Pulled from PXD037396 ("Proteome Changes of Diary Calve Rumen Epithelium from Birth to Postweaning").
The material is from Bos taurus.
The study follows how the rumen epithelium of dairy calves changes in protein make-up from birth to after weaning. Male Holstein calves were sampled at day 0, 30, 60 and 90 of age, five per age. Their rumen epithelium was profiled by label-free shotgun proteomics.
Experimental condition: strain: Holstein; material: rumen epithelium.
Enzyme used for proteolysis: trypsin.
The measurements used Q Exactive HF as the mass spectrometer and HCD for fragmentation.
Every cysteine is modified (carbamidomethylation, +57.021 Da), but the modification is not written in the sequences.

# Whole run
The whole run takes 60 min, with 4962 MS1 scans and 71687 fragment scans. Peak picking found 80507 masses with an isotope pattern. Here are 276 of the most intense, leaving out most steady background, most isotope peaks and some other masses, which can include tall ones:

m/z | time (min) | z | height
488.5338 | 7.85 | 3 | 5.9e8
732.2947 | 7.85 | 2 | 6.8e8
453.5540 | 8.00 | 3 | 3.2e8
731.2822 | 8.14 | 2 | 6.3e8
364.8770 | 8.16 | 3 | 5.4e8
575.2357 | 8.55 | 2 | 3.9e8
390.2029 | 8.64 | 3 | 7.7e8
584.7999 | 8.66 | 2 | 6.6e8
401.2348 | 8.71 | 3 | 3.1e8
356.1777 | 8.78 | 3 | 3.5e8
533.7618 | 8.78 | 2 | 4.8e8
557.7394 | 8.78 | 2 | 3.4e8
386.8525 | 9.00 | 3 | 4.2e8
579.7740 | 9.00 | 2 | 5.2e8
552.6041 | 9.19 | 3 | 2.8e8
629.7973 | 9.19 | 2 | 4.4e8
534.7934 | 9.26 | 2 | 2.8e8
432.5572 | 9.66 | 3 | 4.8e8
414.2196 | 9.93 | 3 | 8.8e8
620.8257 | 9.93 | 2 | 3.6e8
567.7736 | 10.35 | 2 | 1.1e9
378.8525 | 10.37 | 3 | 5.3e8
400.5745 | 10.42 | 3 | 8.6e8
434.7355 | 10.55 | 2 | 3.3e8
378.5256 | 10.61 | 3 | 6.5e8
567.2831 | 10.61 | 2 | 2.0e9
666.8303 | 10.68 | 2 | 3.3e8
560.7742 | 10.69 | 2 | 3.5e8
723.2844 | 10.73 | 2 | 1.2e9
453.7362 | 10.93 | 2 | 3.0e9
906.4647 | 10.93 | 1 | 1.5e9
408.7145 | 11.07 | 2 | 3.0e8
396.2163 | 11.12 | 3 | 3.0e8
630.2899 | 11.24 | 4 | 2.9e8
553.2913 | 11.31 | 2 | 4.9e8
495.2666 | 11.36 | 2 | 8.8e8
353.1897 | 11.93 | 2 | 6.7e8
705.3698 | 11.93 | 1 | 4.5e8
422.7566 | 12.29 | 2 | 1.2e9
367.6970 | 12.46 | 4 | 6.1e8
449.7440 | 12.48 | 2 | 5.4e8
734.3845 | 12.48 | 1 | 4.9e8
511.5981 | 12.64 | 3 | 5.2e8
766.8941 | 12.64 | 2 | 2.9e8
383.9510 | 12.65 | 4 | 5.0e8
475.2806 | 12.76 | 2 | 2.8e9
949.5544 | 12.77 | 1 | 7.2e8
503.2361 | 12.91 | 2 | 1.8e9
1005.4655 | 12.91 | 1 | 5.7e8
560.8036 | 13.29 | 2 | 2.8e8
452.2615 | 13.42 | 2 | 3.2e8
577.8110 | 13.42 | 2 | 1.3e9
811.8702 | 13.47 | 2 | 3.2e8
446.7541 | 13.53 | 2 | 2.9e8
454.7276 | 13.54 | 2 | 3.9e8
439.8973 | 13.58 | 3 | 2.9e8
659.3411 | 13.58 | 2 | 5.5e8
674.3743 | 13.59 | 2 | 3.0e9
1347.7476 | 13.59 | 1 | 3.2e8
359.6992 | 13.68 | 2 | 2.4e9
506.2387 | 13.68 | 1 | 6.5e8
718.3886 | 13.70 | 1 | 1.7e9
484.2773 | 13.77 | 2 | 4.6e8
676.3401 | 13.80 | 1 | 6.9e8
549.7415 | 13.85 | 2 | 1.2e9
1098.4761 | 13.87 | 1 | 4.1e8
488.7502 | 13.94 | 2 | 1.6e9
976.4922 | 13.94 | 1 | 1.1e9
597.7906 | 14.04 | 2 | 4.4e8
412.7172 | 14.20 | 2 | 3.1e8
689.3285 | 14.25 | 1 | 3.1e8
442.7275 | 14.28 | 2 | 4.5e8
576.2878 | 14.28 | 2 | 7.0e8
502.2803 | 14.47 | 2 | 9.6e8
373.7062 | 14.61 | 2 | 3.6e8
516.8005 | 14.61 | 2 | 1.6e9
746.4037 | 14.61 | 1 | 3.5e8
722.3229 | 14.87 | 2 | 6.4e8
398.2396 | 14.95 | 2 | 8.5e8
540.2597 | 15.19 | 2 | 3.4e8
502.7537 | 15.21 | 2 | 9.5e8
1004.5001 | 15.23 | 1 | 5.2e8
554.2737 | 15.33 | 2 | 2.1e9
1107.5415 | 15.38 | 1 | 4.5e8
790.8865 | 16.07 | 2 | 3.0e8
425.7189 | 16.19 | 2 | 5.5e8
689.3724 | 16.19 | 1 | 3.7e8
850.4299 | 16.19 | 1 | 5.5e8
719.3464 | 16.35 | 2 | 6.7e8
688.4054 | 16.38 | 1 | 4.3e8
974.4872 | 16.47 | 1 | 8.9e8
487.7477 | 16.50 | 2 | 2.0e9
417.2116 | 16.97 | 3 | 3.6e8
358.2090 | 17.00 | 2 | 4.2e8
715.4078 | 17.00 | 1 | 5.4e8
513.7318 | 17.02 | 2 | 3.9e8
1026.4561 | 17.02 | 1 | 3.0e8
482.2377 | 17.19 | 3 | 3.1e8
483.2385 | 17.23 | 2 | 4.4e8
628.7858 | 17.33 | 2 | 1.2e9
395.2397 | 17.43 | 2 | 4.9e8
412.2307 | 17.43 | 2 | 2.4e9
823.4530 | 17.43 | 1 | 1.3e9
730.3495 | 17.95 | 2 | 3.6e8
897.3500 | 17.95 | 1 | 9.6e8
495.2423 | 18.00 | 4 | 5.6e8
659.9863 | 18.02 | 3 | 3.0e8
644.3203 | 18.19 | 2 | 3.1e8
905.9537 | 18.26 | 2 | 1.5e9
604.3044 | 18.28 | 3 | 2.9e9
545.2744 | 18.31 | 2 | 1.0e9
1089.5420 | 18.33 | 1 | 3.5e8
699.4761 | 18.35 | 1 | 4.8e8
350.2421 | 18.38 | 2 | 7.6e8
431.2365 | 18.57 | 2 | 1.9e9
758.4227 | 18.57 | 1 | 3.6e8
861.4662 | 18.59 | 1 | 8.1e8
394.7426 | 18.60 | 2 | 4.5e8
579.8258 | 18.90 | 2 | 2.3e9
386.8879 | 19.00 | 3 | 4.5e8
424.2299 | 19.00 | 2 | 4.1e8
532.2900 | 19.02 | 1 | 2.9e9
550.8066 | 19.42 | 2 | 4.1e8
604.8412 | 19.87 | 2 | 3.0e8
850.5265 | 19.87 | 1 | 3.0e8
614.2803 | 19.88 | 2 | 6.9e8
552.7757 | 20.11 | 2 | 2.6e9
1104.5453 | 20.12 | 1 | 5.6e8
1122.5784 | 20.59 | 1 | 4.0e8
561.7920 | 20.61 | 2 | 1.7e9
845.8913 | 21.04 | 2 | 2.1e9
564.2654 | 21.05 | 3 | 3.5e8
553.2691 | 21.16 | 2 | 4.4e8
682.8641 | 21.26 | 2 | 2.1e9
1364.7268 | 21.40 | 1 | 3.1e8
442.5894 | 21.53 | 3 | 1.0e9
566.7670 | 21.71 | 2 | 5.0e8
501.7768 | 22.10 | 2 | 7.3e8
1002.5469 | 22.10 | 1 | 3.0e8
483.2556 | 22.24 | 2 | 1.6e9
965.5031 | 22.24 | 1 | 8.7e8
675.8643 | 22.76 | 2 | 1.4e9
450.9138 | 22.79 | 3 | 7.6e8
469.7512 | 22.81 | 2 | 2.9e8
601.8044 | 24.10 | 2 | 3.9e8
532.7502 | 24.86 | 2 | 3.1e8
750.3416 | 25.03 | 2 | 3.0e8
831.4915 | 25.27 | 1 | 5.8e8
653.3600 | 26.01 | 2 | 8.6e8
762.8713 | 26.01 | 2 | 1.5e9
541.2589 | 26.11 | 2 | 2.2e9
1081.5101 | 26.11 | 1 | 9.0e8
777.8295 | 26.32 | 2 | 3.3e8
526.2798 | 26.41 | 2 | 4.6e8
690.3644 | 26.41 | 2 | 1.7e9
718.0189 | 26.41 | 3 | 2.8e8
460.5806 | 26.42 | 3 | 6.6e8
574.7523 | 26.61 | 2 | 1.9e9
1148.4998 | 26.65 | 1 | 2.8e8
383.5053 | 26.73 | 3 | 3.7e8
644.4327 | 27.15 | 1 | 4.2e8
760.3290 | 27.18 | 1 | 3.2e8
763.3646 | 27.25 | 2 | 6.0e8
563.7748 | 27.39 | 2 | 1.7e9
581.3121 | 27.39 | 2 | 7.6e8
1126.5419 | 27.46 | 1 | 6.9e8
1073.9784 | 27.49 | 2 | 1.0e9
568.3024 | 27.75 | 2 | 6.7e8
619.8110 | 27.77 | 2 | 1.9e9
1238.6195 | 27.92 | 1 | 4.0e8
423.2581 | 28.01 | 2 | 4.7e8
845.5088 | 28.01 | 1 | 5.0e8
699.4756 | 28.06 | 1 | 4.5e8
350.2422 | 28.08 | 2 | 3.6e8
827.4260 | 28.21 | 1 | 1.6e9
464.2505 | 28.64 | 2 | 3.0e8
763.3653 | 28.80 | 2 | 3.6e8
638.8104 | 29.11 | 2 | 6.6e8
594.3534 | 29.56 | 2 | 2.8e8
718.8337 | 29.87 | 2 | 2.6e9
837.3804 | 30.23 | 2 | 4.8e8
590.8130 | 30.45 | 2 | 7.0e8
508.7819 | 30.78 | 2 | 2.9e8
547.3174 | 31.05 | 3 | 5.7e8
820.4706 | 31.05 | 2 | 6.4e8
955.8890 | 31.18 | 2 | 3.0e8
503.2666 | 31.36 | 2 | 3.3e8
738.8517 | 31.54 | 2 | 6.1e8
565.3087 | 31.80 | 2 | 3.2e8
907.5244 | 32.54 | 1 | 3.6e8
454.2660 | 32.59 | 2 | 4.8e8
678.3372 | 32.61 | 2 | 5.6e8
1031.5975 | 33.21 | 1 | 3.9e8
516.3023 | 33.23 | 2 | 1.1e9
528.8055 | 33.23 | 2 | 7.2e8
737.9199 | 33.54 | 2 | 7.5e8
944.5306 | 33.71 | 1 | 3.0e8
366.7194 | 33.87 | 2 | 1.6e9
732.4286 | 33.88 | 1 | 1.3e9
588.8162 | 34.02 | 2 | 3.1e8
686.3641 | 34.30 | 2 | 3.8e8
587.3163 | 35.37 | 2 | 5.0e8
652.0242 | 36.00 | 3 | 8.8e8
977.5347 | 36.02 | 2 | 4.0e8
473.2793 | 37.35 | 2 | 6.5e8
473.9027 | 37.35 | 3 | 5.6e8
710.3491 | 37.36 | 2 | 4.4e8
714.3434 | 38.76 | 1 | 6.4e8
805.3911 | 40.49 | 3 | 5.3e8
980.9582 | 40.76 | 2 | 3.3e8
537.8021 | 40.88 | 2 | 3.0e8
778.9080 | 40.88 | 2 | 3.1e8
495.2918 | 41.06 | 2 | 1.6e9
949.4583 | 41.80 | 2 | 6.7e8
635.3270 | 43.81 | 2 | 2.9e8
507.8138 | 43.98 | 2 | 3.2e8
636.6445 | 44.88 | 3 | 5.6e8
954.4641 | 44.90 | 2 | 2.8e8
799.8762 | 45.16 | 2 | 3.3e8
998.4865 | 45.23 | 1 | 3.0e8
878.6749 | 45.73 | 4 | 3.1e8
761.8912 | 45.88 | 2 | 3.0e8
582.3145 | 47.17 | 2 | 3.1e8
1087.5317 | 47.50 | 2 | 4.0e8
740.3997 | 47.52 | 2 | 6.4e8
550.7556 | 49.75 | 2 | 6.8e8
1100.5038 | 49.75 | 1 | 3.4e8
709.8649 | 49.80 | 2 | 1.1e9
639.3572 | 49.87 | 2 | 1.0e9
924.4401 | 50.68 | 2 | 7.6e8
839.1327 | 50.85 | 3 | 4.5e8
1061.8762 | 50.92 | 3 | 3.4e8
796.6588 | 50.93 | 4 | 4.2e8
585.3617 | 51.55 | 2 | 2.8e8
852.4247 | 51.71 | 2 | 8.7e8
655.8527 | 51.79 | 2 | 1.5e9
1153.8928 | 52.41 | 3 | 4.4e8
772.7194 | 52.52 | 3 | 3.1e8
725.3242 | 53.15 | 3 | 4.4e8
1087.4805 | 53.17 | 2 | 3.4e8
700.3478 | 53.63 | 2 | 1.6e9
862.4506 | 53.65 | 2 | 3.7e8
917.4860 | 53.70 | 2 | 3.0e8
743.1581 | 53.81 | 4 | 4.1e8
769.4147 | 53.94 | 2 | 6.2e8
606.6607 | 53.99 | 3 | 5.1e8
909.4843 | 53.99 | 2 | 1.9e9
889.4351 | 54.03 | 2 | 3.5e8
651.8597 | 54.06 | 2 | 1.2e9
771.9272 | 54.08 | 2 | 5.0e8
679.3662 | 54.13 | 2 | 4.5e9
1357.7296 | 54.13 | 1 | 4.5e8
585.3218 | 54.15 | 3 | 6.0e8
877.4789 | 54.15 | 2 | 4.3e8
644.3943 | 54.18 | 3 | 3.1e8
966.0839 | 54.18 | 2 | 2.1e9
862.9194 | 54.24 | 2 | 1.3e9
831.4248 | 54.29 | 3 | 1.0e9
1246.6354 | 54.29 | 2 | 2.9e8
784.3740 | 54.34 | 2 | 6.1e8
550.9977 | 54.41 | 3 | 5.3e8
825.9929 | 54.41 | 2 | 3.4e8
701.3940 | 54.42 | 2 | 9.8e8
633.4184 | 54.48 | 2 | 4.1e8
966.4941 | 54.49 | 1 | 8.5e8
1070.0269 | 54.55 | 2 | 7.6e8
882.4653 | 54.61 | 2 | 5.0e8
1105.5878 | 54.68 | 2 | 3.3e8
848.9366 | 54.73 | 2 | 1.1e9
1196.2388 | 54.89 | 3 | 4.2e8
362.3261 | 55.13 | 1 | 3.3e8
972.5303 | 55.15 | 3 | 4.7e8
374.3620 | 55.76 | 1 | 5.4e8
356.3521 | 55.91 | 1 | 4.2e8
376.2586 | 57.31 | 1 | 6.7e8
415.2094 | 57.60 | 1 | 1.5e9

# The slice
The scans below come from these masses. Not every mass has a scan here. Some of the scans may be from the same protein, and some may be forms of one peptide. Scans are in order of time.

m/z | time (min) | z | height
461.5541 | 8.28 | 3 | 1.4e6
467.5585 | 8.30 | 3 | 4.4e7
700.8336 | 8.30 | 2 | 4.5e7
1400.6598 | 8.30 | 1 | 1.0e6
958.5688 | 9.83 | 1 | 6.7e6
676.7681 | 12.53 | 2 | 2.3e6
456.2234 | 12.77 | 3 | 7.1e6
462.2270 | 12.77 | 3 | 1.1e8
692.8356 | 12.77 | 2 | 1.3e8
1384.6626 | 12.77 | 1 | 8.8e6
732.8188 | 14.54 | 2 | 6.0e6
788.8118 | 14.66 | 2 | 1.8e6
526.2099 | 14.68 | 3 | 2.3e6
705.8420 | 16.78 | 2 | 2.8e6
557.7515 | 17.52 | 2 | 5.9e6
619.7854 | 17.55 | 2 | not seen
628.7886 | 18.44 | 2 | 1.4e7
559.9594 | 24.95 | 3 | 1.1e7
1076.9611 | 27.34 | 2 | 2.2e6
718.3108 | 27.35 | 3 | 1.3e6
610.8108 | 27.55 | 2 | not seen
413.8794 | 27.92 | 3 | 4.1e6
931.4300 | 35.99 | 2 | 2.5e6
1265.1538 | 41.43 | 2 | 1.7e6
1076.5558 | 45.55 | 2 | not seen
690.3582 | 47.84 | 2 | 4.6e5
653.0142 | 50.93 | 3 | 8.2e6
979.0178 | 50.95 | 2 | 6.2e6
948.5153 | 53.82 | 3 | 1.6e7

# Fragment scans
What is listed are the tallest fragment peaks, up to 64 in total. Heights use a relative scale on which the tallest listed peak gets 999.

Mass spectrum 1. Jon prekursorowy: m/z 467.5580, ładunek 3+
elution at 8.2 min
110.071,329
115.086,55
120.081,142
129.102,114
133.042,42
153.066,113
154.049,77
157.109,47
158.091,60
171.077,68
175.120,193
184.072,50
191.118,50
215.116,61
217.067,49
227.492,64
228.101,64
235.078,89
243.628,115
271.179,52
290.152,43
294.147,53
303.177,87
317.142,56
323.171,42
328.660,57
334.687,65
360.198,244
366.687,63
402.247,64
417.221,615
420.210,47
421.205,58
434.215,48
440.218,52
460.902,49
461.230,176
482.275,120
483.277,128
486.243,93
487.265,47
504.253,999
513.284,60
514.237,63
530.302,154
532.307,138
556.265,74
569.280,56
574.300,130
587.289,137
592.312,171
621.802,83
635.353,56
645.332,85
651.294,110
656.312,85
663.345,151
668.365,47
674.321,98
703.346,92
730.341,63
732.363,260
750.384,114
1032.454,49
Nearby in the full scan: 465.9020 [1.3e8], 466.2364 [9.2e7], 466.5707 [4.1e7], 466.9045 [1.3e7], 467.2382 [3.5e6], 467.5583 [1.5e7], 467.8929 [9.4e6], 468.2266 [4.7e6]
Possible peptides:
  KAAFSSASM(+15.99)SGGAGR [high, 99%]
Protein: KRT4 protein (KRT4, A4IFP2)
Peak identities: 175.120 is y1 | 303.177 is y3 | 360.198 is y4 | 417.221 is y5 | 504.253 is y6 | 651.294 is y7 | 271.179 is b3 | 592.312 is b6 | 663.345 is b7 | 750.384 is b8 | 157.109 is y1-H2O | 158.091 is y1-NH3 | 215.116 is y2-NH3 | 486.243 is y6-H2O | 243.628 is y6-H2O++ | 587.289 is y7-CH4SO | 317.142 is y7-H2O++ | 674.321 is y8-CH4SO | 487.265 is b5-H2O | 574.300 is b6-H2O | 645.332 is b7-H2O | 323.171 is b7-H2O++ | 732.363 is b8-H2O | 366.687 is b8-H2O++ | 635.353 is a7 | 290.152 is int AAF | 120.081 is imm(F)

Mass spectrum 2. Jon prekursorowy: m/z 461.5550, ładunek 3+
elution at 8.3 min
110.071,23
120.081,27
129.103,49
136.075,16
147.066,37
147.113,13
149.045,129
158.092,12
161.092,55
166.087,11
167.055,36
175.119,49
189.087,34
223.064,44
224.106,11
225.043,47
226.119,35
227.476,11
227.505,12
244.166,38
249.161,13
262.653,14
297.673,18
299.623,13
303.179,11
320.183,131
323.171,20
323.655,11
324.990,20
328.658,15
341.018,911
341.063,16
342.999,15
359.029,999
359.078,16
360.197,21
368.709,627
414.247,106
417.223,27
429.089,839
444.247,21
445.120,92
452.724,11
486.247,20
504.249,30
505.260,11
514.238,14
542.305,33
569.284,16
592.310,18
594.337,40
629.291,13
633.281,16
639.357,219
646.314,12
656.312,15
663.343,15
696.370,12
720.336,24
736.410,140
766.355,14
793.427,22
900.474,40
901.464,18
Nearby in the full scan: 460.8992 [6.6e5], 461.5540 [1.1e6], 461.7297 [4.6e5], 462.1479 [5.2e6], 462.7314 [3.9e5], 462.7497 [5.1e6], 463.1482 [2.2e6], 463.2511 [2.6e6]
Possible peptides:
  KAAFSSASM(+15.99)S(-18.01)GGAGR [very low, 25%]
  KAAFSSAS(-18.01)M(+15.99)SGGAGR [very low, 15%]
  other [low, 60%]
The peaks do not settle the modification site.
Protein: KRT4 protein (KRT4, A4IFP2), if the peptide is right
Peak identities (top candidate): 175.119 is y1 | 303.179 is y3 | 360.197 is y4 | 417.223 is y5 | 486.247 is y6 | 633.281 is y7 | 592.310 is b6 | 663.343 is b7 | 158.092 is y1-NH3 | 569.284 is y7-CH4SO | 656.312 is y8-CH4SO | 646.314 is b7-NH3 | 323.171 is b7-H2O++ | 120.081 is imm(F)

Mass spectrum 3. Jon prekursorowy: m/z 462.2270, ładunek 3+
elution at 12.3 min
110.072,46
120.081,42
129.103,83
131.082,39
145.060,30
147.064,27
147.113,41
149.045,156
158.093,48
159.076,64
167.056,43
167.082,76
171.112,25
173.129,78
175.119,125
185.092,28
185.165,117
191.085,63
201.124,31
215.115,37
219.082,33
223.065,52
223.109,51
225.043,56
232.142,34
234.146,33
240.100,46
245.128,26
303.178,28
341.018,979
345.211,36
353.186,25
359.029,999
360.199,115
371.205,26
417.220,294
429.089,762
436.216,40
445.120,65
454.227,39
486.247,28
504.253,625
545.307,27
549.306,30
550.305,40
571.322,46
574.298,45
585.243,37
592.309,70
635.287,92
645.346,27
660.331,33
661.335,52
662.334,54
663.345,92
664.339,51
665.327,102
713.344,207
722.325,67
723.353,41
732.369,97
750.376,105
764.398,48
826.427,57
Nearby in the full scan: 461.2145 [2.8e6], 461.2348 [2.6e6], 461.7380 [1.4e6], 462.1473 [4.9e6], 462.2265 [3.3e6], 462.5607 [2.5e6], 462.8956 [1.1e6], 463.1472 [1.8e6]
Relative to scan 1, the neutral mass is about 15.99 Da lighter. Recurring here: scan 1's b6, b7, b8, y1, y3, y4, y5 and y6. Shifted by that mass: scan 1's y7 to 635.287.
Possible peptides:
  KAAFSSASMSGGAGR [high, 99%]
Protein: KRT4 protein (KRT4, A4IFP2)
Peak identities: 175.119 is y1 | 232.142 is y2 | 303.178 is y3 | 360.199 is y4 | 417.220 is y5 | 504.253 is y6 | 635.287 is y7 | 722.325 is y8 | 592.309 is b6 | 663.345 is b7 | 750.376 is b8 | 158.093 is y1-NH3 | 215.115 is y2-NH3 | 486.247 is y6-H2O | 574.298 is b6-H2O | 732.369 is b8-H2O | 120.081 is imm(F)

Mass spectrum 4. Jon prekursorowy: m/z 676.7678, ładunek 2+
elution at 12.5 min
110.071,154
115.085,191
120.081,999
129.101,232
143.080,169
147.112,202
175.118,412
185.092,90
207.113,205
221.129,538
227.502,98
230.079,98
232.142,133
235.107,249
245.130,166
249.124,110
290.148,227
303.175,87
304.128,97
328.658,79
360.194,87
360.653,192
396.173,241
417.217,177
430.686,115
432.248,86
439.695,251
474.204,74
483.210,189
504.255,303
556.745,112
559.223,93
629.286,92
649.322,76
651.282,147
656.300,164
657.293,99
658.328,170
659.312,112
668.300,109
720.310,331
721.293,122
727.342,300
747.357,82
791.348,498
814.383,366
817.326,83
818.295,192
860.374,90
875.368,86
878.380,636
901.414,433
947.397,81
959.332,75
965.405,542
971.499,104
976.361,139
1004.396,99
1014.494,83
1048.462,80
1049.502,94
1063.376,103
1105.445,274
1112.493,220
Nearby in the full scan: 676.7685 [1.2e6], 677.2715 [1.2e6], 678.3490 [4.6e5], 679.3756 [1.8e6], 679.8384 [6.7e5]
Compared with scan 1, the neutral mass is about 48.13 Da lighter. Recurring here: that scan's y1, y3, y4, y5, y6 and y7.
Possible peptides:
  AAFSSAS(+79.97)M(+15.99)SGGAGR [high, 99%]
Protein: KRT4 protein (KRT4, A4IFP2)
Peak identities: 175.118 is y1 | 232.142 is y2 | 303.175 is y3 | 360.194 is y4 | 417.217 is y5 | 504.255 is y6 | 651.282 is y7 | 818.295 is y8 | 976.361 is y10 | 1063.376 is y11 | 143.080 is b2 | 290.148 is b3 | 720.310 is y8-H3PO4 | 360.653 is y8-H3PO4++ | 791.348 is y9-H3PO4 | 396.173 is y9-H3PO4++ | 878.380 is y10-H3PO4 | 959.332 is y10-NH3 | 439.695 is y10-H3PO4++ | 965.405 is y11-H3PO4 | 483.210 is y11-H3PO4++ | 1112.493 is y12-H3PO4 | 556.745 is y12-H3PO4++ | 115.085 is a2 | 207.113 is int FS-CO | 235.107 is int FS | 120.081 is imm(F)

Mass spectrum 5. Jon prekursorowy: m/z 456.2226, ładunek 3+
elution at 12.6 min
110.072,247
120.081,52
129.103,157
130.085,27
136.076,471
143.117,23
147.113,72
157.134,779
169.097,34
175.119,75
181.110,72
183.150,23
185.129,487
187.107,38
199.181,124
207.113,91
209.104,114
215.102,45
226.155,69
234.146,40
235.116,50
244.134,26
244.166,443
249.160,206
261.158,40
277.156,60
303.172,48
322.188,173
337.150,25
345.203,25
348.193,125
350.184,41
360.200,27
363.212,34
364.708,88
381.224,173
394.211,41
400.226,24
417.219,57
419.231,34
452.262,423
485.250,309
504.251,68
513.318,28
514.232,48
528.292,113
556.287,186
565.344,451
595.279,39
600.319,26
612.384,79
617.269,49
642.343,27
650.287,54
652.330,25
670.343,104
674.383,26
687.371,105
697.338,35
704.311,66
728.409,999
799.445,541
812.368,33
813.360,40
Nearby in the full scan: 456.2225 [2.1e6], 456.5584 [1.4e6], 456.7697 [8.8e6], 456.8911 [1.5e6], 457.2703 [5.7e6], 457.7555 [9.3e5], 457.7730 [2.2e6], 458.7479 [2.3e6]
Possible peptides:
  KAAFS(-18.01)SASMSGGAGR [very low, 15%]
  KAAFSS(-18.01)ASMSGGAGR [very low, 10%]
  KAAFSSAS(-18.01)MSGGAGR [very low, 5%]
  other [medium, 70%]
The peaks do not settle the modification site.
Protein: KRT4 protein (KRT4, A4IFP2), if the peptide is right
Peak identities (top candidate): 175.119 is y1 | 303.172 is y3 | 360.200 is y4 | 417.219 is y5 | 504.251 is y6 | 244.134 is b5++ | 704.311 is y8-H2O | 556.287 is b6-H2O | 120.081 is imm(F)

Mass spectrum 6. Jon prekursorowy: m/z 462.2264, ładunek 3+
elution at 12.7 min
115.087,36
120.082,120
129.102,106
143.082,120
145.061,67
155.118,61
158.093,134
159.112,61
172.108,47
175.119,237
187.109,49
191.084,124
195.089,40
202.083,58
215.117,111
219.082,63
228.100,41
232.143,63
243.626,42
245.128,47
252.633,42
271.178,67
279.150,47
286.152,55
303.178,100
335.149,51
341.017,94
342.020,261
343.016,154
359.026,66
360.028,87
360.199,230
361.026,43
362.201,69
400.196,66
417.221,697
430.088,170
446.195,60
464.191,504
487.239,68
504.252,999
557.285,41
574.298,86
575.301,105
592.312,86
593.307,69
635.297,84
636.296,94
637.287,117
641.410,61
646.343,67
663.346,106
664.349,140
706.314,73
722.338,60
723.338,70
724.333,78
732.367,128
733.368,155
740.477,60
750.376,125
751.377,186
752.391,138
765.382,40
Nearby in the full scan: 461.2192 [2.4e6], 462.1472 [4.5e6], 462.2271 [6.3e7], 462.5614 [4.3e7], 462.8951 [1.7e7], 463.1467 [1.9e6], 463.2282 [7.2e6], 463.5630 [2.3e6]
The same precursor as scan 3 and at about the same time. The peaks in common include that scan's y1, y2, y3, y4, y5, y6, y7 and y8.
Possible peptides:
  KAAFSSASMSGGAGR [high, 99%]
Protein: KRT4 protein (KRT4, A4IFP2)
Peak identities: 175.119 is y1 | 232.143 is y2 | 303.178 is y3 | 360.199 is y4 | 417.221 is y5 | 504.252 is y6 | 252.633 is y6++ | 635.297 is y7 | 722.338 is y8 | 271.178 is b3 | 592.312 is b6 | 663.346 is b7 | 750.376 is b8 | 158.093 is y1-NH3 | 215.117 is y2-NH3 | 286.152 is y3-NH3 | 400.196 is y5-NH3 | 243.626 is y6-H2O++ | 574.298 is b6-H2O | 732.367 is b8-H2O | 115.087 is int AA-CO | 143.082 is int AA | 145.061 is int SG | 191.084 is int SM-CO | 202.083 is int SGG | 219.082 is int SM | 120.082 is imm(F)

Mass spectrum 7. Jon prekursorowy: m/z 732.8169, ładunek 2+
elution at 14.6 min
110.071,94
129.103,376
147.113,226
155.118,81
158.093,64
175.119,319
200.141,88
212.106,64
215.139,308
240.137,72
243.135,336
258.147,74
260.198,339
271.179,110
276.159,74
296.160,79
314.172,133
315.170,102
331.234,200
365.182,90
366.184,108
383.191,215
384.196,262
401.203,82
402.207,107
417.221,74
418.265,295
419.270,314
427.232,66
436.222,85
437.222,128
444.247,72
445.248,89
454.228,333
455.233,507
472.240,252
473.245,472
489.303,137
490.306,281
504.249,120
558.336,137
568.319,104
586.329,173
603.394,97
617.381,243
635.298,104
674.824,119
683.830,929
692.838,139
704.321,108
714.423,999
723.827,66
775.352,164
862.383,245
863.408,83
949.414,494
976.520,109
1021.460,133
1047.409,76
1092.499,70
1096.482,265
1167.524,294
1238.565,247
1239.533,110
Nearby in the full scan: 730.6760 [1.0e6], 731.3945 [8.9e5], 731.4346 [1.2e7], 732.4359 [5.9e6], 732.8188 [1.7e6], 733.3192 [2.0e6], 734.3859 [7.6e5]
Against scan 3, this peptide measures about 79.96 Da heavier. The peaks in common include scan 3's y1, y5, y6 and y7.
Possible peptides:
  KAAFSSAS(+79.97)MSGGAGR [fairly high, 95%]
Protein: KRT4 protein (KRT4, A4IFP2)
Peak identities: 175.119 is y1 | 417.221 is y5 | 504.249 is y6 | 635.298 is y7 | 1047.409 is y11 | 200.141 is b2 | 271.179 is b3 | 158.093 is y1-NH3 | 704.321 is y8-H3PO4 | 775.352 is y9-H3PO4 | 862.383 is y10-H3PO4 | 949.414 is y11-H3PO4 | 1096.482 is y12-H3PO4 | 1167.524 is y13-H3PO4 | 1238.565 is y14-H3PO4 | 863.408 is b9-H3PO4 | 683.830 is parent-H3PO4++ | 723.827 is parent-H2O++

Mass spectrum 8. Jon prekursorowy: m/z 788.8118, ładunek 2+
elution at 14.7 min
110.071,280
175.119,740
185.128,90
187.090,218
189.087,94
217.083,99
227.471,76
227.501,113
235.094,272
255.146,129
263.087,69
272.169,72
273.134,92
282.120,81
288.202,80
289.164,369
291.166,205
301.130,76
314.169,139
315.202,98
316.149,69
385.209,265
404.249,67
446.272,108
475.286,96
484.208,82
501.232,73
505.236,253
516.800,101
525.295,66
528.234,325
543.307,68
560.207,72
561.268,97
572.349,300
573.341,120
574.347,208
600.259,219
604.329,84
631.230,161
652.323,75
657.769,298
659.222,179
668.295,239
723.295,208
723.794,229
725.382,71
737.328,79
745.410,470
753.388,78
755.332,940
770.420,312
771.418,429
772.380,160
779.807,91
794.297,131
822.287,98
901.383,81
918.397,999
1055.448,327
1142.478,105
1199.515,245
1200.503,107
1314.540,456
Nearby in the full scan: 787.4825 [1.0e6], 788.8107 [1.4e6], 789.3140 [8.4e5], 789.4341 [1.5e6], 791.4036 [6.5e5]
Possible peptides:
  MMN(+0.98)GSHYSYSENR [high, 99%]
Protein: Parkinson disease protein 7 homolog (PARK7, Q5E946)
Peak identities: 175.119 is y1 | 289.164 is y2 | 505.236 is y4 | 668.295 is y5 | 755.332 is y6 | 918.397 is y7 | 1055.448 is y8 | 528.234 is y8++ | 1142.478 is y9 | 1199.515 is y10 | 600.259 is y10++ | 1314.540 is y11 | 657.769 is y11++ | 723.295 is y12++ | 263.087 is b2 | 659.222 is b6 | 822.287 is b7 | 737.328 is y6-H2O | 901.383 is y7-NH3 | 235.094 is a2 | 631.230 is a6 | 794.297 is a7 | 779.807 is parent-H2O++ | 189.087 is int SE-CO | 217.083 is int SE | 273.134 is int HY-CO | 282.120 is int GSH | 301.130 is int HY | 110.071 is imm(H) | 723.794 is y12++ M+1

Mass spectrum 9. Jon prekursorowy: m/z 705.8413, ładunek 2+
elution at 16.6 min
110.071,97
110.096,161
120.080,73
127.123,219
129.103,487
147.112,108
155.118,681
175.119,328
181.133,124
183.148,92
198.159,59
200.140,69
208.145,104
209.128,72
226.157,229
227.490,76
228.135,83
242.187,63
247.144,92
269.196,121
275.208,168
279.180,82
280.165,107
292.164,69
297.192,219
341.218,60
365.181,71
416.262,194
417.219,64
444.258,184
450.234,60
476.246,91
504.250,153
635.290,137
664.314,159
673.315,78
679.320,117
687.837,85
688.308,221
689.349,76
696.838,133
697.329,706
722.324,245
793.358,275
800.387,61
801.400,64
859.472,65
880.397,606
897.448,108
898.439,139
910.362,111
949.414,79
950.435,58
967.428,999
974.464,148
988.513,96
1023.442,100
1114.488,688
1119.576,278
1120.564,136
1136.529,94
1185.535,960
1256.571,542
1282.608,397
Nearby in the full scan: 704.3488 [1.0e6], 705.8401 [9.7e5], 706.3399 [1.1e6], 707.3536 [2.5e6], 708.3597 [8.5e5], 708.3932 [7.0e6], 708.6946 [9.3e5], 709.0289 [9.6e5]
Against scan 3, this peptide measures about 26.01 Da heavier. Recurring here: that scan's y1, y5, y6, y7 and y8. Moved by the same mass: that scan's b7 to 689.349.
Possible peptides:
  (+26.02)-KAAFSSASMSGGAGR [fairly high, 90%]
Protein: KRT4 protein (KRT4, A4IFP2)
Peak identities: 175.119 is y1 | 417.219 is y5 | 504.250 is y6 | 635.290 is y7 | 722.324 is y8 | 793.358 is y9 | 880.397 is y10 | 967.428 is y11 | 1114.488 is y12 | 1185.535 is y13 | 1256.571 is y14 | 155.118 is b1 | 226.157 is b2 | 297.192 is b3 | 444.258 is b4 | 689.349 is b7 | 949.414 is y11-H2O | 208.145 is b2-H2O | 209.128 is b2-NH3 | 279.180 is b3-H2O | 280.165 is b3-NH3 | 127.123 is a1 | 198.159 is a2 | 269.196 is a3 | 416.262 is a4 | 696.838 is parent-H2O++ | 697.329 is parent-NH3++ | 120.080 is imm(F)

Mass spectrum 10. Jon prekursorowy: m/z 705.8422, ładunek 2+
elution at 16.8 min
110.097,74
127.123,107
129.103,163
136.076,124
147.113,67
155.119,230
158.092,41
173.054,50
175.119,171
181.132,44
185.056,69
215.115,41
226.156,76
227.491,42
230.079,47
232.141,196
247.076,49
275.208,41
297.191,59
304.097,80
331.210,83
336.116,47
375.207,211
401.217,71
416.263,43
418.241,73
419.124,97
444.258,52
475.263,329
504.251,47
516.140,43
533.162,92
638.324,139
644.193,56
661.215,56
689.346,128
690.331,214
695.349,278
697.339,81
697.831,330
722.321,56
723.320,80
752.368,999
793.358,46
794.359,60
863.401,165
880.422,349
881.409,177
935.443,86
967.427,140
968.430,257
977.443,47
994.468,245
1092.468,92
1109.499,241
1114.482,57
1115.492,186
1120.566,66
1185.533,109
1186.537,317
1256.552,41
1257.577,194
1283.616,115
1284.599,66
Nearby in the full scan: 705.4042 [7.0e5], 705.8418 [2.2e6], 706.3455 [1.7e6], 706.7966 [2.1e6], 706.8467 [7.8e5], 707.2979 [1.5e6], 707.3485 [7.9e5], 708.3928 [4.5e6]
Same precursor as scan 9 and at about the same time. Recurring here: scan 9's y1, y6, y8, y9, y11, y12, y13 and y14.
Possible peptides:
  (+26.02)-KAAFSSASMSGGAGR [fairly high, 90%]
Protein: KRT4 protein (KRT4, A4IFP2)
Peak identities: 175.119 is y1 | 232.141 is y2 | 504.251 is y6 | 722.321 is y8 | 793.358 is y9 | 967.427 is y11 | 1114.482 is y12 | 1185.533 is y13 | 1256.552 is y14 | 155.119 is b1 | 226.156 is b2 | 297.191 is b3 | 444.258 is b4 | 994.468 is b10 | 158.092 is y1-NH3 | 215.115 is y2-NH3 | 977.443 is b10-NH3 | 127.123 is a1 | 416.263 is a4 | 697.339 is parent-NH3++

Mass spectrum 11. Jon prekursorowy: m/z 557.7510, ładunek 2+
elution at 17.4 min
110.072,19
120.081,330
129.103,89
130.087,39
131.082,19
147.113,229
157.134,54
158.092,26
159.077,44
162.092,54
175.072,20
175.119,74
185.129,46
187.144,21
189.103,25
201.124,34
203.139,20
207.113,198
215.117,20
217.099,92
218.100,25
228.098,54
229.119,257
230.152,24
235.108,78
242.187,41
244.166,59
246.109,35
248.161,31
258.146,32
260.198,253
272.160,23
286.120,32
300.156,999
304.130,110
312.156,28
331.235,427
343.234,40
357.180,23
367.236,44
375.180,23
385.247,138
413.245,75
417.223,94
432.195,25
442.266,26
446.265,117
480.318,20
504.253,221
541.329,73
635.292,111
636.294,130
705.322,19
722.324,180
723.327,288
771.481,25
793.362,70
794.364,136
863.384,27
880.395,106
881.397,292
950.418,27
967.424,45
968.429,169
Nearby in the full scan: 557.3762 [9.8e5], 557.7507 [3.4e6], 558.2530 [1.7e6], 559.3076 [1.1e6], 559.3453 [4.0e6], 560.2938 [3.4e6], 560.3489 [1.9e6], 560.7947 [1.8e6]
Against scan 6, the neutral mass is about 270.17 Da lighter. The peaks in common include that scan's y1, y5, y6, y7 and y8.
Possible peptides:
  FSSASMSGGAGR [high, 99%]
Protein: KRT4 protein (KRT4, A4IFP2)
Peak identities: 175.119 is y1 | 417.223 is y5 | 504.253 is y6 | 635.292 is y7 | 722.324 is y8 | 793.362 is y9 | 880.395 is y10 | 967.424 is y11 | 235.108 is b2 | 158.092 is y1-NH3 | 215.117 is y2-NH3 | 217.099 is b2-H2O | 304.130 is b3-H2O | 207.113 is a2 | 228.098 is int SSA-H2O | 246.109 is int SSA | 120.081 is imm(F)

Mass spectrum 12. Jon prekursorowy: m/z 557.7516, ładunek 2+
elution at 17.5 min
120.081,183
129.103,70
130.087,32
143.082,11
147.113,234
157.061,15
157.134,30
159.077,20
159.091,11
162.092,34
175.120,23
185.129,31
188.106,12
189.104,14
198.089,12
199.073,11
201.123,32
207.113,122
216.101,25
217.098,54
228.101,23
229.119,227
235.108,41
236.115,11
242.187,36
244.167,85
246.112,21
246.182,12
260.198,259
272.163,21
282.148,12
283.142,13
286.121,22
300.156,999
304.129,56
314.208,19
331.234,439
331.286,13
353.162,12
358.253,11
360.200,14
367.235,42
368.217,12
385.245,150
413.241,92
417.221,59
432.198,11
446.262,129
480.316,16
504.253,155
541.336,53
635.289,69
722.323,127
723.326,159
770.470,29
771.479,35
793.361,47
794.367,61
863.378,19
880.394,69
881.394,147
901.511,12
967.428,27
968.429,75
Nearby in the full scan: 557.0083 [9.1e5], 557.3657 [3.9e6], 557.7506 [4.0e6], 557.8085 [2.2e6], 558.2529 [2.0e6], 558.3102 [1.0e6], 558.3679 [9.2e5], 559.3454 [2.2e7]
Same precursor as scan 11 and at about the same time. Shared peaks include scan 11's y1, y5, y6, y7, y8, y9, y10 and y11.
Possible peptides:
  FSSASMSGGAGR [high, 99%]
Protein: KRT4 protein (KRT4, A4IFP2)
Peak identities: 175.120 is y1 | 360.200 is y4 | 417.221 is y5 | 504.253 is y6 | 635.289 is y7 | 722.323 is y8 | 793.361 is y9 | 880.394 is y10 | 967.428 is y11 | 235.108 is b2 | 863.378 is y10-NH3 | 217.098 is b2-H2O | 304.129 is b3-H2O | 207.113 is a2 | 120.081 is imm(F)

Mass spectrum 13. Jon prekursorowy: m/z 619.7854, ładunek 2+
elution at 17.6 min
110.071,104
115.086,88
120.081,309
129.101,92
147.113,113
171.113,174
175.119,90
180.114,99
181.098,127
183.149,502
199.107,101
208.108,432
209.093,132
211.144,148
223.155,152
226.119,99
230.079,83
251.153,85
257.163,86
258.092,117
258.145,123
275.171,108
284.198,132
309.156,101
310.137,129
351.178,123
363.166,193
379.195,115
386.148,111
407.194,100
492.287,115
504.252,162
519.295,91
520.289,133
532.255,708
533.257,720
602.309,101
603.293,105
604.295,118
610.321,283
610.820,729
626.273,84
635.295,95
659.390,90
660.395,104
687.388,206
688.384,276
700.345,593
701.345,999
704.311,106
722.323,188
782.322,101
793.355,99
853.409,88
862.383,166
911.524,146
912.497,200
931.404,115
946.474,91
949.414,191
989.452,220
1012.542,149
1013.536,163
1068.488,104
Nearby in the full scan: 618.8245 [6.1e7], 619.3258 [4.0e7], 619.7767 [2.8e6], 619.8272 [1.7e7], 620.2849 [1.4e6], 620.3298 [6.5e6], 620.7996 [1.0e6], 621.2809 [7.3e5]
Possible peptides:
  AAFSS(-18.01)ASMSGGAGR [low, 40%]
  other [low, 60%]
Protein: KRT4 protein (KRT4, A4IFP2), if the peptide is right
Peak identities: 175.119 is y1 | 504.252 is y6 | 635.295 is y7 | 722.323 is y8 | 793.355 is y9 | 862.383 is y10 | 949.414 is y11 | 704.311 is y8-H2O | 931.404 is y11-H2O | 115.086 is a2 | 120.081 is imm(F)

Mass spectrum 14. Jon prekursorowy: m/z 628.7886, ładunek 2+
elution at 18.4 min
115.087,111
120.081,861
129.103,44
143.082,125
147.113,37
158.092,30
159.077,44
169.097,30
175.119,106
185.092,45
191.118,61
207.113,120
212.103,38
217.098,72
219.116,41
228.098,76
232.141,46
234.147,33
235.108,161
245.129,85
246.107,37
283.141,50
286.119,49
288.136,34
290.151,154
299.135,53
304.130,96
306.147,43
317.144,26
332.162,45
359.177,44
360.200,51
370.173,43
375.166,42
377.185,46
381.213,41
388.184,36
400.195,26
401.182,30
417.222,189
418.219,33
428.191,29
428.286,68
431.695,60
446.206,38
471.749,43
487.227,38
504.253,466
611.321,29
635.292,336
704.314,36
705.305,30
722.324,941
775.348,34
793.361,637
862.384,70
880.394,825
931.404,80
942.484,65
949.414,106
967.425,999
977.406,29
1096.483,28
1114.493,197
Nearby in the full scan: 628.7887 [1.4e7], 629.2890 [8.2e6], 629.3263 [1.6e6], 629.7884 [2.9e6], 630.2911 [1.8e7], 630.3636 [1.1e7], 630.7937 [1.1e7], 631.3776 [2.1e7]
Compared with scan 6, the neutral mass is about 128.09 Da lighter. The peaks in common include scan 6's y1, y2, y4, y5, y6, y7 and y8. Moved by the same mass: that scan's b3 to 143.082 (b2 here).
Possible peptides:
  AAFSSASMSGGAGR [high, 99%]
Protein: KRT4 protein (KRT4, A4IFP2)
Peak identities: 175.119 is y1 | 232.141 is y2 | 360.200 is y4 | 417.222 is y5 | 504.253 is y6 | 635.292 is y7 | 722.324 is y8 | 793.361 is y9 | 880.394 is y10 | 967.425 is y11 | 1114.493 is y12 | 143.082 is b2 | 290.151 is b3 | 377.185 is b4 | 158.092 is y1-NH3 | 400.195 is y5-NH3 | 487.227 is y6-NH3 | 704.314 is y8-H2O | 705.305 is y8-NH3 | 775.348 is y9-H2O | 388.184 is y9-H2O++ | 862.384 is y10-H2O | 431.695 is y10-H2O++ | 949.414 is y11-H2O | 1096.483 is y12-H2O | 359.177 is b4-H2O | 446.206 is b5-H2O | 115.087 is a2 | 159.077 is int SA | 207.113 is int FS-CO | 217.098 is int FS-H2O | 228.098 is int SSA-H2O | 235.108 is int FS | 246.107 is int SSA | 288.136 is int AFS-H2O | 306.147 is int AFS | 120.081 is imm(F)

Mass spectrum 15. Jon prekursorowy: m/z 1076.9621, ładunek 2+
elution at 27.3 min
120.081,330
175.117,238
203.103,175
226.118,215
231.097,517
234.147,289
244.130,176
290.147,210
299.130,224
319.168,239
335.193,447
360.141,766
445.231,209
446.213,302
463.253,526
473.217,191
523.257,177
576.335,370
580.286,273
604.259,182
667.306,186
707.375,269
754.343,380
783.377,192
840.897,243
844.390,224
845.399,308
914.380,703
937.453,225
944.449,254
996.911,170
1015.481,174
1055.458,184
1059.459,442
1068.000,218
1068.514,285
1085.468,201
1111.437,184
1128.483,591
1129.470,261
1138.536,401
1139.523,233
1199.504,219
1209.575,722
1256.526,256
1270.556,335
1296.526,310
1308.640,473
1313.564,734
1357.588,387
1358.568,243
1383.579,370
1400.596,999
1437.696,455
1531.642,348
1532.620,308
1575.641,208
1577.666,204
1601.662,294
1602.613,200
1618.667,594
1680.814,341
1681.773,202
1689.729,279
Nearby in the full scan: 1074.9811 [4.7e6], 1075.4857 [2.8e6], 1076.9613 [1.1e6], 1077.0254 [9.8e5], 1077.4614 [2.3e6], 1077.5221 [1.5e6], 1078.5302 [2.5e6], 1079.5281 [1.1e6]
Against scan 14, this peptide measures about 896.35 Da heavier. Recurring here: scan 14's b3 and y1. Shifted by that mass: scan 14's y2 to 1128.483 (y11 here), y4 to 1256.526 (y13 here), y5 to 1313.564 (y14 here), y6 to 1400.596 (y15 here), y7 to 1531.642 (y16 here).
Possible peptides:
  AAFSSASMSGGAGR(+0.98)CSSGGFGSR [fairly high, 90%]
Protein: KRT4 protein (KRT4, A4IFP2)
Peak identities: 175.117 is y1 | 319.168 is y3 | 523.257 is y5 | 580.286 is y6 | 667.306 is y7 | 754.343 is y8 | 914.380 is y9 | 1128.483 is y11 | 1199.504 is y12 | 1256.526 is y13 | 1313.564 is y14 | 1400.596 is y15 | 1531.642 is y16 | 1618.667 is y17 | 1689.729 is y18 | 290.147 is b3 | 1111.437 is y11-NH3 | 1296.526 is y14-NH3 | 1383.579 is y15-NH3 | 1601.662 is y17-NH3 | 996.911 is y21-H2O++ | 120.081 is imm(F)

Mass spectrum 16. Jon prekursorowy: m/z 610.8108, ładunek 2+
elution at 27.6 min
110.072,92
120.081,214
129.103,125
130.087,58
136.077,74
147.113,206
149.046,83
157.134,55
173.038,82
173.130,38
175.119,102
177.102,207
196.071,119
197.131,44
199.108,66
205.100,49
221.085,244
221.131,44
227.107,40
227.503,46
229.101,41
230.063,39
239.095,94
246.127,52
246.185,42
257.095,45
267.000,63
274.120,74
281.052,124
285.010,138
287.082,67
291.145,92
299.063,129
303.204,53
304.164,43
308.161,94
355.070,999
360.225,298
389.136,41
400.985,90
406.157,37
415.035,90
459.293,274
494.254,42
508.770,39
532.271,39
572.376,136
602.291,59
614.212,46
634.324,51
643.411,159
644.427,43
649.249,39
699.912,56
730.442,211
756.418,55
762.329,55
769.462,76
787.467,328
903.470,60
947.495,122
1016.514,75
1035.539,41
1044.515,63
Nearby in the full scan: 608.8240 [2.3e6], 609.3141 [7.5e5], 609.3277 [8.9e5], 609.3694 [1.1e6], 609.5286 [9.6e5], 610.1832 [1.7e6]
Possible peptides:
  GFS(-18.01)CGSAIVGGVK [fairly high, 90%]
Protein: KRT4 protein (KRT4, A4IFP2)
Peak identities: 147.113 is y1 | 246.185 is y2 | 303.204 is y3 | 360.225 is y4 | 459.293 is y5 | 572.376 is y6 | 643.411 is y7 | 730.442 is y8 | 787.467 is y9 | 947.495 is y10 | 1016.514 is y11 | 508.770 is y11++ | 205.100 is b2 | 274.120 is b3 | 649.249 is b7 | 762.329 is b8 | 129.103 is y1-H2O | 130.087 is y1-NH3 | 769.462 is y9-H2O | 177.102 is a2 | 246.127 is a3 | 602.291 is parent-NH3++ | 287.082 is int S(-18.01)CG | 120.081 is imm(F)

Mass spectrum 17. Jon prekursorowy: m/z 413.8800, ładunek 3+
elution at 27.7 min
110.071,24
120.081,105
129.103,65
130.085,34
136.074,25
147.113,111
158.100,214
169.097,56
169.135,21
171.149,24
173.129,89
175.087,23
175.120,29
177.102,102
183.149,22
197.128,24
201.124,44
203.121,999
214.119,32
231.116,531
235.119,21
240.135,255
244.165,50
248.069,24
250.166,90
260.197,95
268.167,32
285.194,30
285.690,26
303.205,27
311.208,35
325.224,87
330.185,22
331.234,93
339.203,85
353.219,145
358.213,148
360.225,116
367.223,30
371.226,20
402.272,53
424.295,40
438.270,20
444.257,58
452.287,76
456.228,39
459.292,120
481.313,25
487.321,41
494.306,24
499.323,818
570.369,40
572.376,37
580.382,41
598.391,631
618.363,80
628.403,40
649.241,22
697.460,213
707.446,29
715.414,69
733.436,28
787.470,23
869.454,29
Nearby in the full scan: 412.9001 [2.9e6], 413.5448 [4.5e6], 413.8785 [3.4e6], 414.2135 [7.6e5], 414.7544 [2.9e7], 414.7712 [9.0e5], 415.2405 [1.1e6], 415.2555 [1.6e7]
Possible peptides:
  GFSCGSAIVGGVK at M+1 [fairly high, 90%]
Protein: KRT4 protein (KRT4, A4IFP2)
Peak identities: 147.113 is y1 | 303.205 is y3 | 360.225 is y4 | 459.292 is y5 | 572.376 is y6 | 787.470 is y9 | 129.103 is y1-H2O | 130.085 is y1-NH3 | 285.194 is y3-H2O | 649.241 is b7-H2O | 177.102 is a2 | 120.081 is imm(F)

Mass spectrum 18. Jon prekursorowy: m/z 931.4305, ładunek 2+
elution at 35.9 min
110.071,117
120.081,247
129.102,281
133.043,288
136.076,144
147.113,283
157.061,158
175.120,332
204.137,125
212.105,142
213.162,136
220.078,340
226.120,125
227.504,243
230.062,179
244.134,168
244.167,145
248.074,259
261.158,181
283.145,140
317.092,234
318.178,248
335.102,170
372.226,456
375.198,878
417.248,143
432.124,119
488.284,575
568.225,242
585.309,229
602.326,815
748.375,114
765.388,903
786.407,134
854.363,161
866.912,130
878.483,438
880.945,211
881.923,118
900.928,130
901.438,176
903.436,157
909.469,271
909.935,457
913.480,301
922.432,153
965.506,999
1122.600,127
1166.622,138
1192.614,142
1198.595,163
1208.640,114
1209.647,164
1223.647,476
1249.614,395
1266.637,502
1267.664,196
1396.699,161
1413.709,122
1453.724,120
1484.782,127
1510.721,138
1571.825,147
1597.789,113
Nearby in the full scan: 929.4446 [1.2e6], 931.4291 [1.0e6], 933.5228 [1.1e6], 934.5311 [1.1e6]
Possible peptides:
  CSSGGFGSR(+0.98)SLYNLGGNK [fairly high, 90%]
Protein: KRT4 protein (KRT4, A4IFP2)
Peak identities: 147.113 is y1 | 261.158 is y2 | 318.178 is y3 | 375.198 is y4 | 488.284 is y5 | 602.326 is y6 | 765.388 is y7 | 878.483 is y8 | 965.506 is y9 | 1122.600 is y10 | 1266.637 is y12 | 1413.709 is y13 | 248.074 is b2 | 335.102 is b3 | 129.102 is y1-H2O | 244.134 is y2-NH3 | 585.309 is y6-NH3 | 748.375 is y7-NH3 | 1192.614 is y11-NH3 | 1249.614 is y12-NH3 | 1396.699 is y13-NH3 | 1453.724 is y14-NH3 | 1510.721 is y15-NH3 | 1597.789 is y16-NH3 | 230.062 is b2-H2O | 317.092 is b3-H2O | 133.043 is a1 | 220.078 is a2 | 922.432 is parent-H2O++ | 120.081 is imm(F) | 136.076 is imm(Y)

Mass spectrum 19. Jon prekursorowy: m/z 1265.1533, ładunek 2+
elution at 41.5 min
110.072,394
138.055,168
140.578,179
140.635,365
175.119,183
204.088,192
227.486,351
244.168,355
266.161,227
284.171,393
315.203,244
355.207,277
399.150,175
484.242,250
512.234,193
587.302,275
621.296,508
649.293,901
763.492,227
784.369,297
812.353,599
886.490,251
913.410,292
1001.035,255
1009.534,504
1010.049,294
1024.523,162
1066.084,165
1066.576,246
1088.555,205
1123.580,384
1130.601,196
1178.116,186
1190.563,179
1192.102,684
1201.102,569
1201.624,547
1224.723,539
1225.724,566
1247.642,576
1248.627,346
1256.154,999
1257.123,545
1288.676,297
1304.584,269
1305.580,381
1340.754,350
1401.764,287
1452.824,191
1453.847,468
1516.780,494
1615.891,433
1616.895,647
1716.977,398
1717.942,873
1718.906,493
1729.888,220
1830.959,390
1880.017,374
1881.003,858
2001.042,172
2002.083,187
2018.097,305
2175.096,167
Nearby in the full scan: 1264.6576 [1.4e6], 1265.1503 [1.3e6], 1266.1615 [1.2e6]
Possible peptides:
  GPDELHYTYLDTFGRPVIVAHK at M+1 [fairly high, 90%]
Protein: Dolichyl-diphosphooligosaccharide--protein glycosyltransferase subunit 1 (RPN1, A0AAA9TFB6)
Peak identities: 284.171 is y2 | 355.207 is y3 | 763.492 is y7 | 1224.723 is y11 | 1452.824 is y13 | 1615.891 is y14 | 1716.977 is y15 | 1880.017 is y16 | 399.150 is b4 | 512.234 is b5 | 649.293 is b6 | 812.353 is b7 | 913.410 is b8 | 1304.584 is b11 | 266.161 is y2-H2O | 484.242 is a5 | 621.296 is a6 | 1256.154 is parent-NH3++ | 110.072 is imm(H) | 1225.724 is y11 M+1 | 1305.580 is b11 M+1 | 1616.895 is y14 M+1

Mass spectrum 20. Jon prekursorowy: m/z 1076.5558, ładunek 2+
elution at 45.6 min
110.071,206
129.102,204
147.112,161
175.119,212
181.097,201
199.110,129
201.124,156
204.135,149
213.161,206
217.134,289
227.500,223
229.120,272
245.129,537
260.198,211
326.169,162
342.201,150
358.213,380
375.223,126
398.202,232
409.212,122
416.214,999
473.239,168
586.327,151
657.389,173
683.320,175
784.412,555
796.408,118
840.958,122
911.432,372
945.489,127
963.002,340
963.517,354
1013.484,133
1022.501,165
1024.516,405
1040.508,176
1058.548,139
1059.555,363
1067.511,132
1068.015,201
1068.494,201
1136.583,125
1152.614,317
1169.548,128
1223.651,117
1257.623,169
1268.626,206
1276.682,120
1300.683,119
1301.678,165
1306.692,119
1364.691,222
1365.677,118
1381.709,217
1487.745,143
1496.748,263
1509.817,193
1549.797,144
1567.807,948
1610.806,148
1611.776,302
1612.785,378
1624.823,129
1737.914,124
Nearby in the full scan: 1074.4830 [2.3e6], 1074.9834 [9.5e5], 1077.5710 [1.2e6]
Possible peptides:
  VIEVSHWGN(+0.98)IAVEENVDLK [low, 55%]
  other [low, 45%]
Protein: Dolichyl-diphosphooligosaccharide--protein glycosyltransferase subunit 1 (RPN1, A0AAA9TFB6), if the peptide is right
Peak identities: 147.112 is y1 | 260.198 is y2 | 375.223 is y3 | 945.489 is y8 | 1301.678 is y12 | 1487.745 is y13 | 1624.823 is y14 | 213.161 is b2 | 342.201 is b3 | 1136.583 is b10 | 1306.692 is b12 | 129.102 is y1-H2O | 110.071 is imm(H)

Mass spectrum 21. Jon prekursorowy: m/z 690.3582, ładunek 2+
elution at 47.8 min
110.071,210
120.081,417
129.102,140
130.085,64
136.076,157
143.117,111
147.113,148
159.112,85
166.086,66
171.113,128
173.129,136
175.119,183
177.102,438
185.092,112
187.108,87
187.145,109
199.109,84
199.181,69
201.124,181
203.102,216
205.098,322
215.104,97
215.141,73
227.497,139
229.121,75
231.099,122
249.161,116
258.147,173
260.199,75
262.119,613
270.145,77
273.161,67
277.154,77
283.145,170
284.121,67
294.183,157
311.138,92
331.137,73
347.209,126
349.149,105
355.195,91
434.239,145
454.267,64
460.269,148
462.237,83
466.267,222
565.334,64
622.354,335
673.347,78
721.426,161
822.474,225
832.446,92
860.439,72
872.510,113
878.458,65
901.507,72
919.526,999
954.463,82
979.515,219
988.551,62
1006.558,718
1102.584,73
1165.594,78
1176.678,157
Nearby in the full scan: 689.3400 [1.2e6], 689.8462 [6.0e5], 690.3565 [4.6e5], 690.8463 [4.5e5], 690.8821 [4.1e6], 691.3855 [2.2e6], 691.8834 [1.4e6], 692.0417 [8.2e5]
Possible peptides:
  VDSVTDEINFLK [fairly high, 90%]
Protein: a variant or close relative of KRT4 protein (KRT4, A4IFP2)
Peak identities: 147.113 is y1 | 260.199 is y2 | 878.458 is y7 | 979.515 is y8 | 215.104 is b2 | 129.102 is y1-H2O | 130.085 is y1-NH3 | 284.121 is b3-H2O | 187.108 is a2 | 120.081 is imm(F)

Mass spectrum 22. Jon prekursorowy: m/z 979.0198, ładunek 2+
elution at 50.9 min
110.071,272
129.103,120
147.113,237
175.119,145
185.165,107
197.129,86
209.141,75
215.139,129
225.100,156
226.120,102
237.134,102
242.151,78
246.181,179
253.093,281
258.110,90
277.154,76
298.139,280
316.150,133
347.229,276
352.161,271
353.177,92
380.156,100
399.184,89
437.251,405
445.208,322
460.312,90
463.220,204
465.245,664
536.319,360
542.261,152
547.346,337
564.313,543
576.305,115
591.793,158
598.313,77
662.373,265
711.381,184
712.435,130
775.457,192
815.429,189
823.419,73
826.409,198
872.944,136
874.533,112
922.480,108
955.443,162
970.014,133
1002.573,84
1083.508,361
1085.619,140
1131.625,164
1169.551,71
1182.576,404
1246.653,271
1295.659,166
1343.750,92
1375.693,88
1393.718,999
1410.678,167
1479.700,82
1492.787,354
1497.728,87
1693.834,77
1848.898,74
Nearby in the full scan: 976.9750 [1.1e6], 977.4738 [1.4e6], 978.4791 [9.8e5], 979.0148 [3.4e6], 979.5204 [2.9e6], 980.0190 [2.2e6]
Possible peptides:
  LVDHVFDEQVIDSLTVK [high, 99%]
Protein: Dolichyl-diphosphooligosaccharide--protein glycosyltransferase subunit 1 (RPN1, A0AAA9TFB6)
Peak identities: 147.113 is y1 | 246.181 is y2 | 347.229 is y3 | 460.312 is y4 | 547.346 is y5 | 662.373 is y6 | 775.457 is y7 | 874.533 is y8 | 1002.573 is y9 | 1131.625 is y10 | 1246.653 is y11 | 1393.718 is y12 | 1492.787 is y13 | 815.429 is y14++ | 872.944 is y15++ | 922.480 is y16++ | 465.245 is b4 | 564.313 is b5 | 711.381 is b6 | 826.409 is b7 | 955.443 is b8 | 1083.508 is b9 | 542.261 is b9++ | 1182.576 is b10 | 591.793 is b10++ | 1295.659 is b11 | 1410.678 is b12 | 1497.728 is b13 | 129.103 is y1-H2O | 1375.693 is y12-H2O | 1479.700 is b13-H2O | 1693.834 is b15-H2O | 185.165 is a2 | 437.251 is a4 | 536.319 is a5 | 970.014 is parent-H2O++ | 197.129 is int LT-H2O | 209.141 is int HV-CO | 215.139 is int LT | 225.100 is int DH-CO | 237.134 is int HV | 253.093 is int DH | 258.110 is int EQ | 298.139 is int IDS-H2O | 316.150 is int IDS | 352.161 is int VDH | 110.071 is imm(H)

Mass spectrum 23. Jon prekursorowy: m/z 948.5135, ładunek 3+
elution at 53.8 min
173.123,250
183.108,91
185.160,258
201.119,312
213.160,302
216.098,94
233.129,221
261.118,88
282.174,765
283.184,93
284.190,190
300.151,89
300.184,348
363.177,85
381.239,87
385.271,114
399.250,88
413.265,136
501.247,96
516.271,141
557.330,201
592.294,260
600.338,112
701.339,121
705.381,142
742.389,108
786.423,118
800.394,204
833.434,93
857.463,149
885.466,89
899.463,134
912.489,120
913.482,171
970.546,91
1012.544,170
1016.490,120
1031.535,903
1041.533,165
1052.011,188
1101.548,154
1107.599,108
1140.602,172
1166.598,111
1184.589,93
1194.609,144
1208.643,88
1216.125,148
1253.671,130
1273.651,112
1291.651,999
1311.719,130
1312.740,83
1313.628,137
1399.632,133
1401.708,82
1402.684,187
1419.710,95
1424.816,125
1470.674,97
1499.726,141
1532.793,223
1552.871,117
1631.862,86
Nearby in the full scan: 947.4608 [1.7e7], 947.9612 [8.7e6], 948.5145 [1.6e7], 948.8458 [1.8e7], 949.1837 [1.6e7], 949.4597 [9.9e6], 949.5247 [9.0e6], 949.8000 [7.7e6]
Possible peptides:
  ISVIVEAVYTHVLQPYPTQITQSEK [fairly high, 90%]
Protein: Dolichyl-diphosphooligosaccharide--protein glycosyltransferase subunit 1 (RPN1, A0AAA9TFB6)
Peak identities: 592.294 is y5 | 705.381 is y6 | 833.434 is y7 | 1031.535 is y9 | 516.271 is y9++ | 1194.609 is y10 | 1291.651 is y11 | 1419.710 is y12 | 1532.793 is y13 | 1631.862 is y14 | 1166.598 is y20++ | 1216.125 is y21++ | 1311.719 is b12 | 1424.816 is b13 | 1552.871 is b14 | 1273.651 is y11-H2O | 1401.708 is y12-H2O | 1402.684 is y12-NH3 | 501.247 is int VYTH

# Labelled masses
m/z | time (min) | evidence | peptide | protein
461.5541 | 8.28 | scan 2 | KAAFSSASM(+15.99)S(-18.01)GGAGR (only a guess) | KRT4, if the peptide is right
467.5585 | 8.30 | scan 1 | KAAFSSASM(+15.99)SGGAGR | KRT4
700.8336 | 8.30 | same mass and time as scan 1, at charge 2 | KAAFSSASM(+15.99)SGGAGR | KRT4
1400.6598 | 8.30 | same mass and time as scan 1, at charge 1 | KAAFSSASM(+15.99)SGGAGR | KRT4
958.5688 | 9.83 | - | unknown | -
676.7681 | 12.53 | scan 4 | AAFSSAS(+79.97)M(+15.99)SGGAGR | KRT4
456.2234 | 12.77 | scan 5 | KAAFS(-18.01)SASMSGGAGR (only a guess) | KRT4, if the peptide is right
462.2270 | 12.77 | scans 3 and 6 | KAAFSSASMSGGAGR | KRT4
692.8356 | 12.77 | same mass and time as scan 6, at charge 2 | KAAFSSASMSGGAGR | KRT4
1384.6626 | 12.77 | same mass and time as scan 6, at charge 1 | KAAFSSASMSGGAGR | KRT4
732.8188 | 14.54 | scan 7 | KAAFSSAS(+79.97)MSGGAGR | KRT4
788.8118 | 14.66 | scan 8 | MMN(+0.98)GSHYSYSENR | PARK7
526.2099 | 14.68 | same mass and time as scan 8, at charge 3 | MMN(+0.98)GSHYSYSENR | PARK7
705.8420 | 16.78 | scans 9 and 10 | (+26.02)-KAAFSSASMSGGAGR | KRT4
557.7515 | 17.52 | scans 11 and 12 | FSSASMSGGAGR | KRT4
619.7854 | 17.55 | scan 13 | AAFSS(-18.01)ASMSGGAGR (only a guess) | KRT4, if the peptide is right
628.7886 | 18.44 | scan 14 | AAFSSASMSGGAGR | KRT4
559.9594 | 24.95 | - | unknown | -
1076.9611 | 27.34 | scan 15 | AAFSSASMSGGAGR(+0.98)CSSGGFGSR | KRT4
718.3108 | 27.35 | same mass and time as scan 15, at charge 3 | AAFSSASMSGGAGR(+0.98)CSSGGFGSR | KRT4
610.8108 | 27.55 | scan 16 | GFS(-18.01)CGSAIVGGVK | KRT4
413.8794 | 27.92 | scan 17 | GFSCGSAIVGGVK at M+1 | KRT4
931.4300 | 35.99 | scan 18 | CSSGGFGSR(+0.98)SLYNLGGNK | KRT4
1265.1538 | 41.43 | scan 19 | GPDELHYTYLDTFGRPVIVAHK at M+1 | RPN1
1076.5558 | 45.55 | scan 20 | VIEVSHWGN(+0.98)IAVEENVDLK (uncertain) | RPN1, if the peptide is right
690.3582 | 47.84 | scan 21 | VDSVTDEINFLK | a variant or close relative of KRT4
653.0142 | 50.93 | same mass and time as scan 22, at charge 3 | LVDHVFDEQVIDSLTVK | RPN1
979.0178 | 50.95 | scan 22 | LVDHVFDEQVIDSLTVK | RPN1
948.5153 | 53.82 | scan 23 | ISVIVEAVYTHVLQPYPTQITQSEK | RPN1

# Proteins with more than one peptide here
- Scans 1, 3, 4, 6, 7, 9, 10, 11, 12, 14, 15, 16, 17, 18 and 21: 7 peptides of KRT4 protein (KRT4, A4IFP2) or of its close relatives. Scans 2, 5 and 13 may belong here too.
- Scans 19, 22 and 23: 3 peptides of Dolichyl-diphosphooligosaccharide--protein glycosyltransferase subunit 1 (RPN1, A0AAA9TFB6). These scans cover residues 222-246, 450-466 and 487-508 of its 702 residues. Scan 20 may belong here too.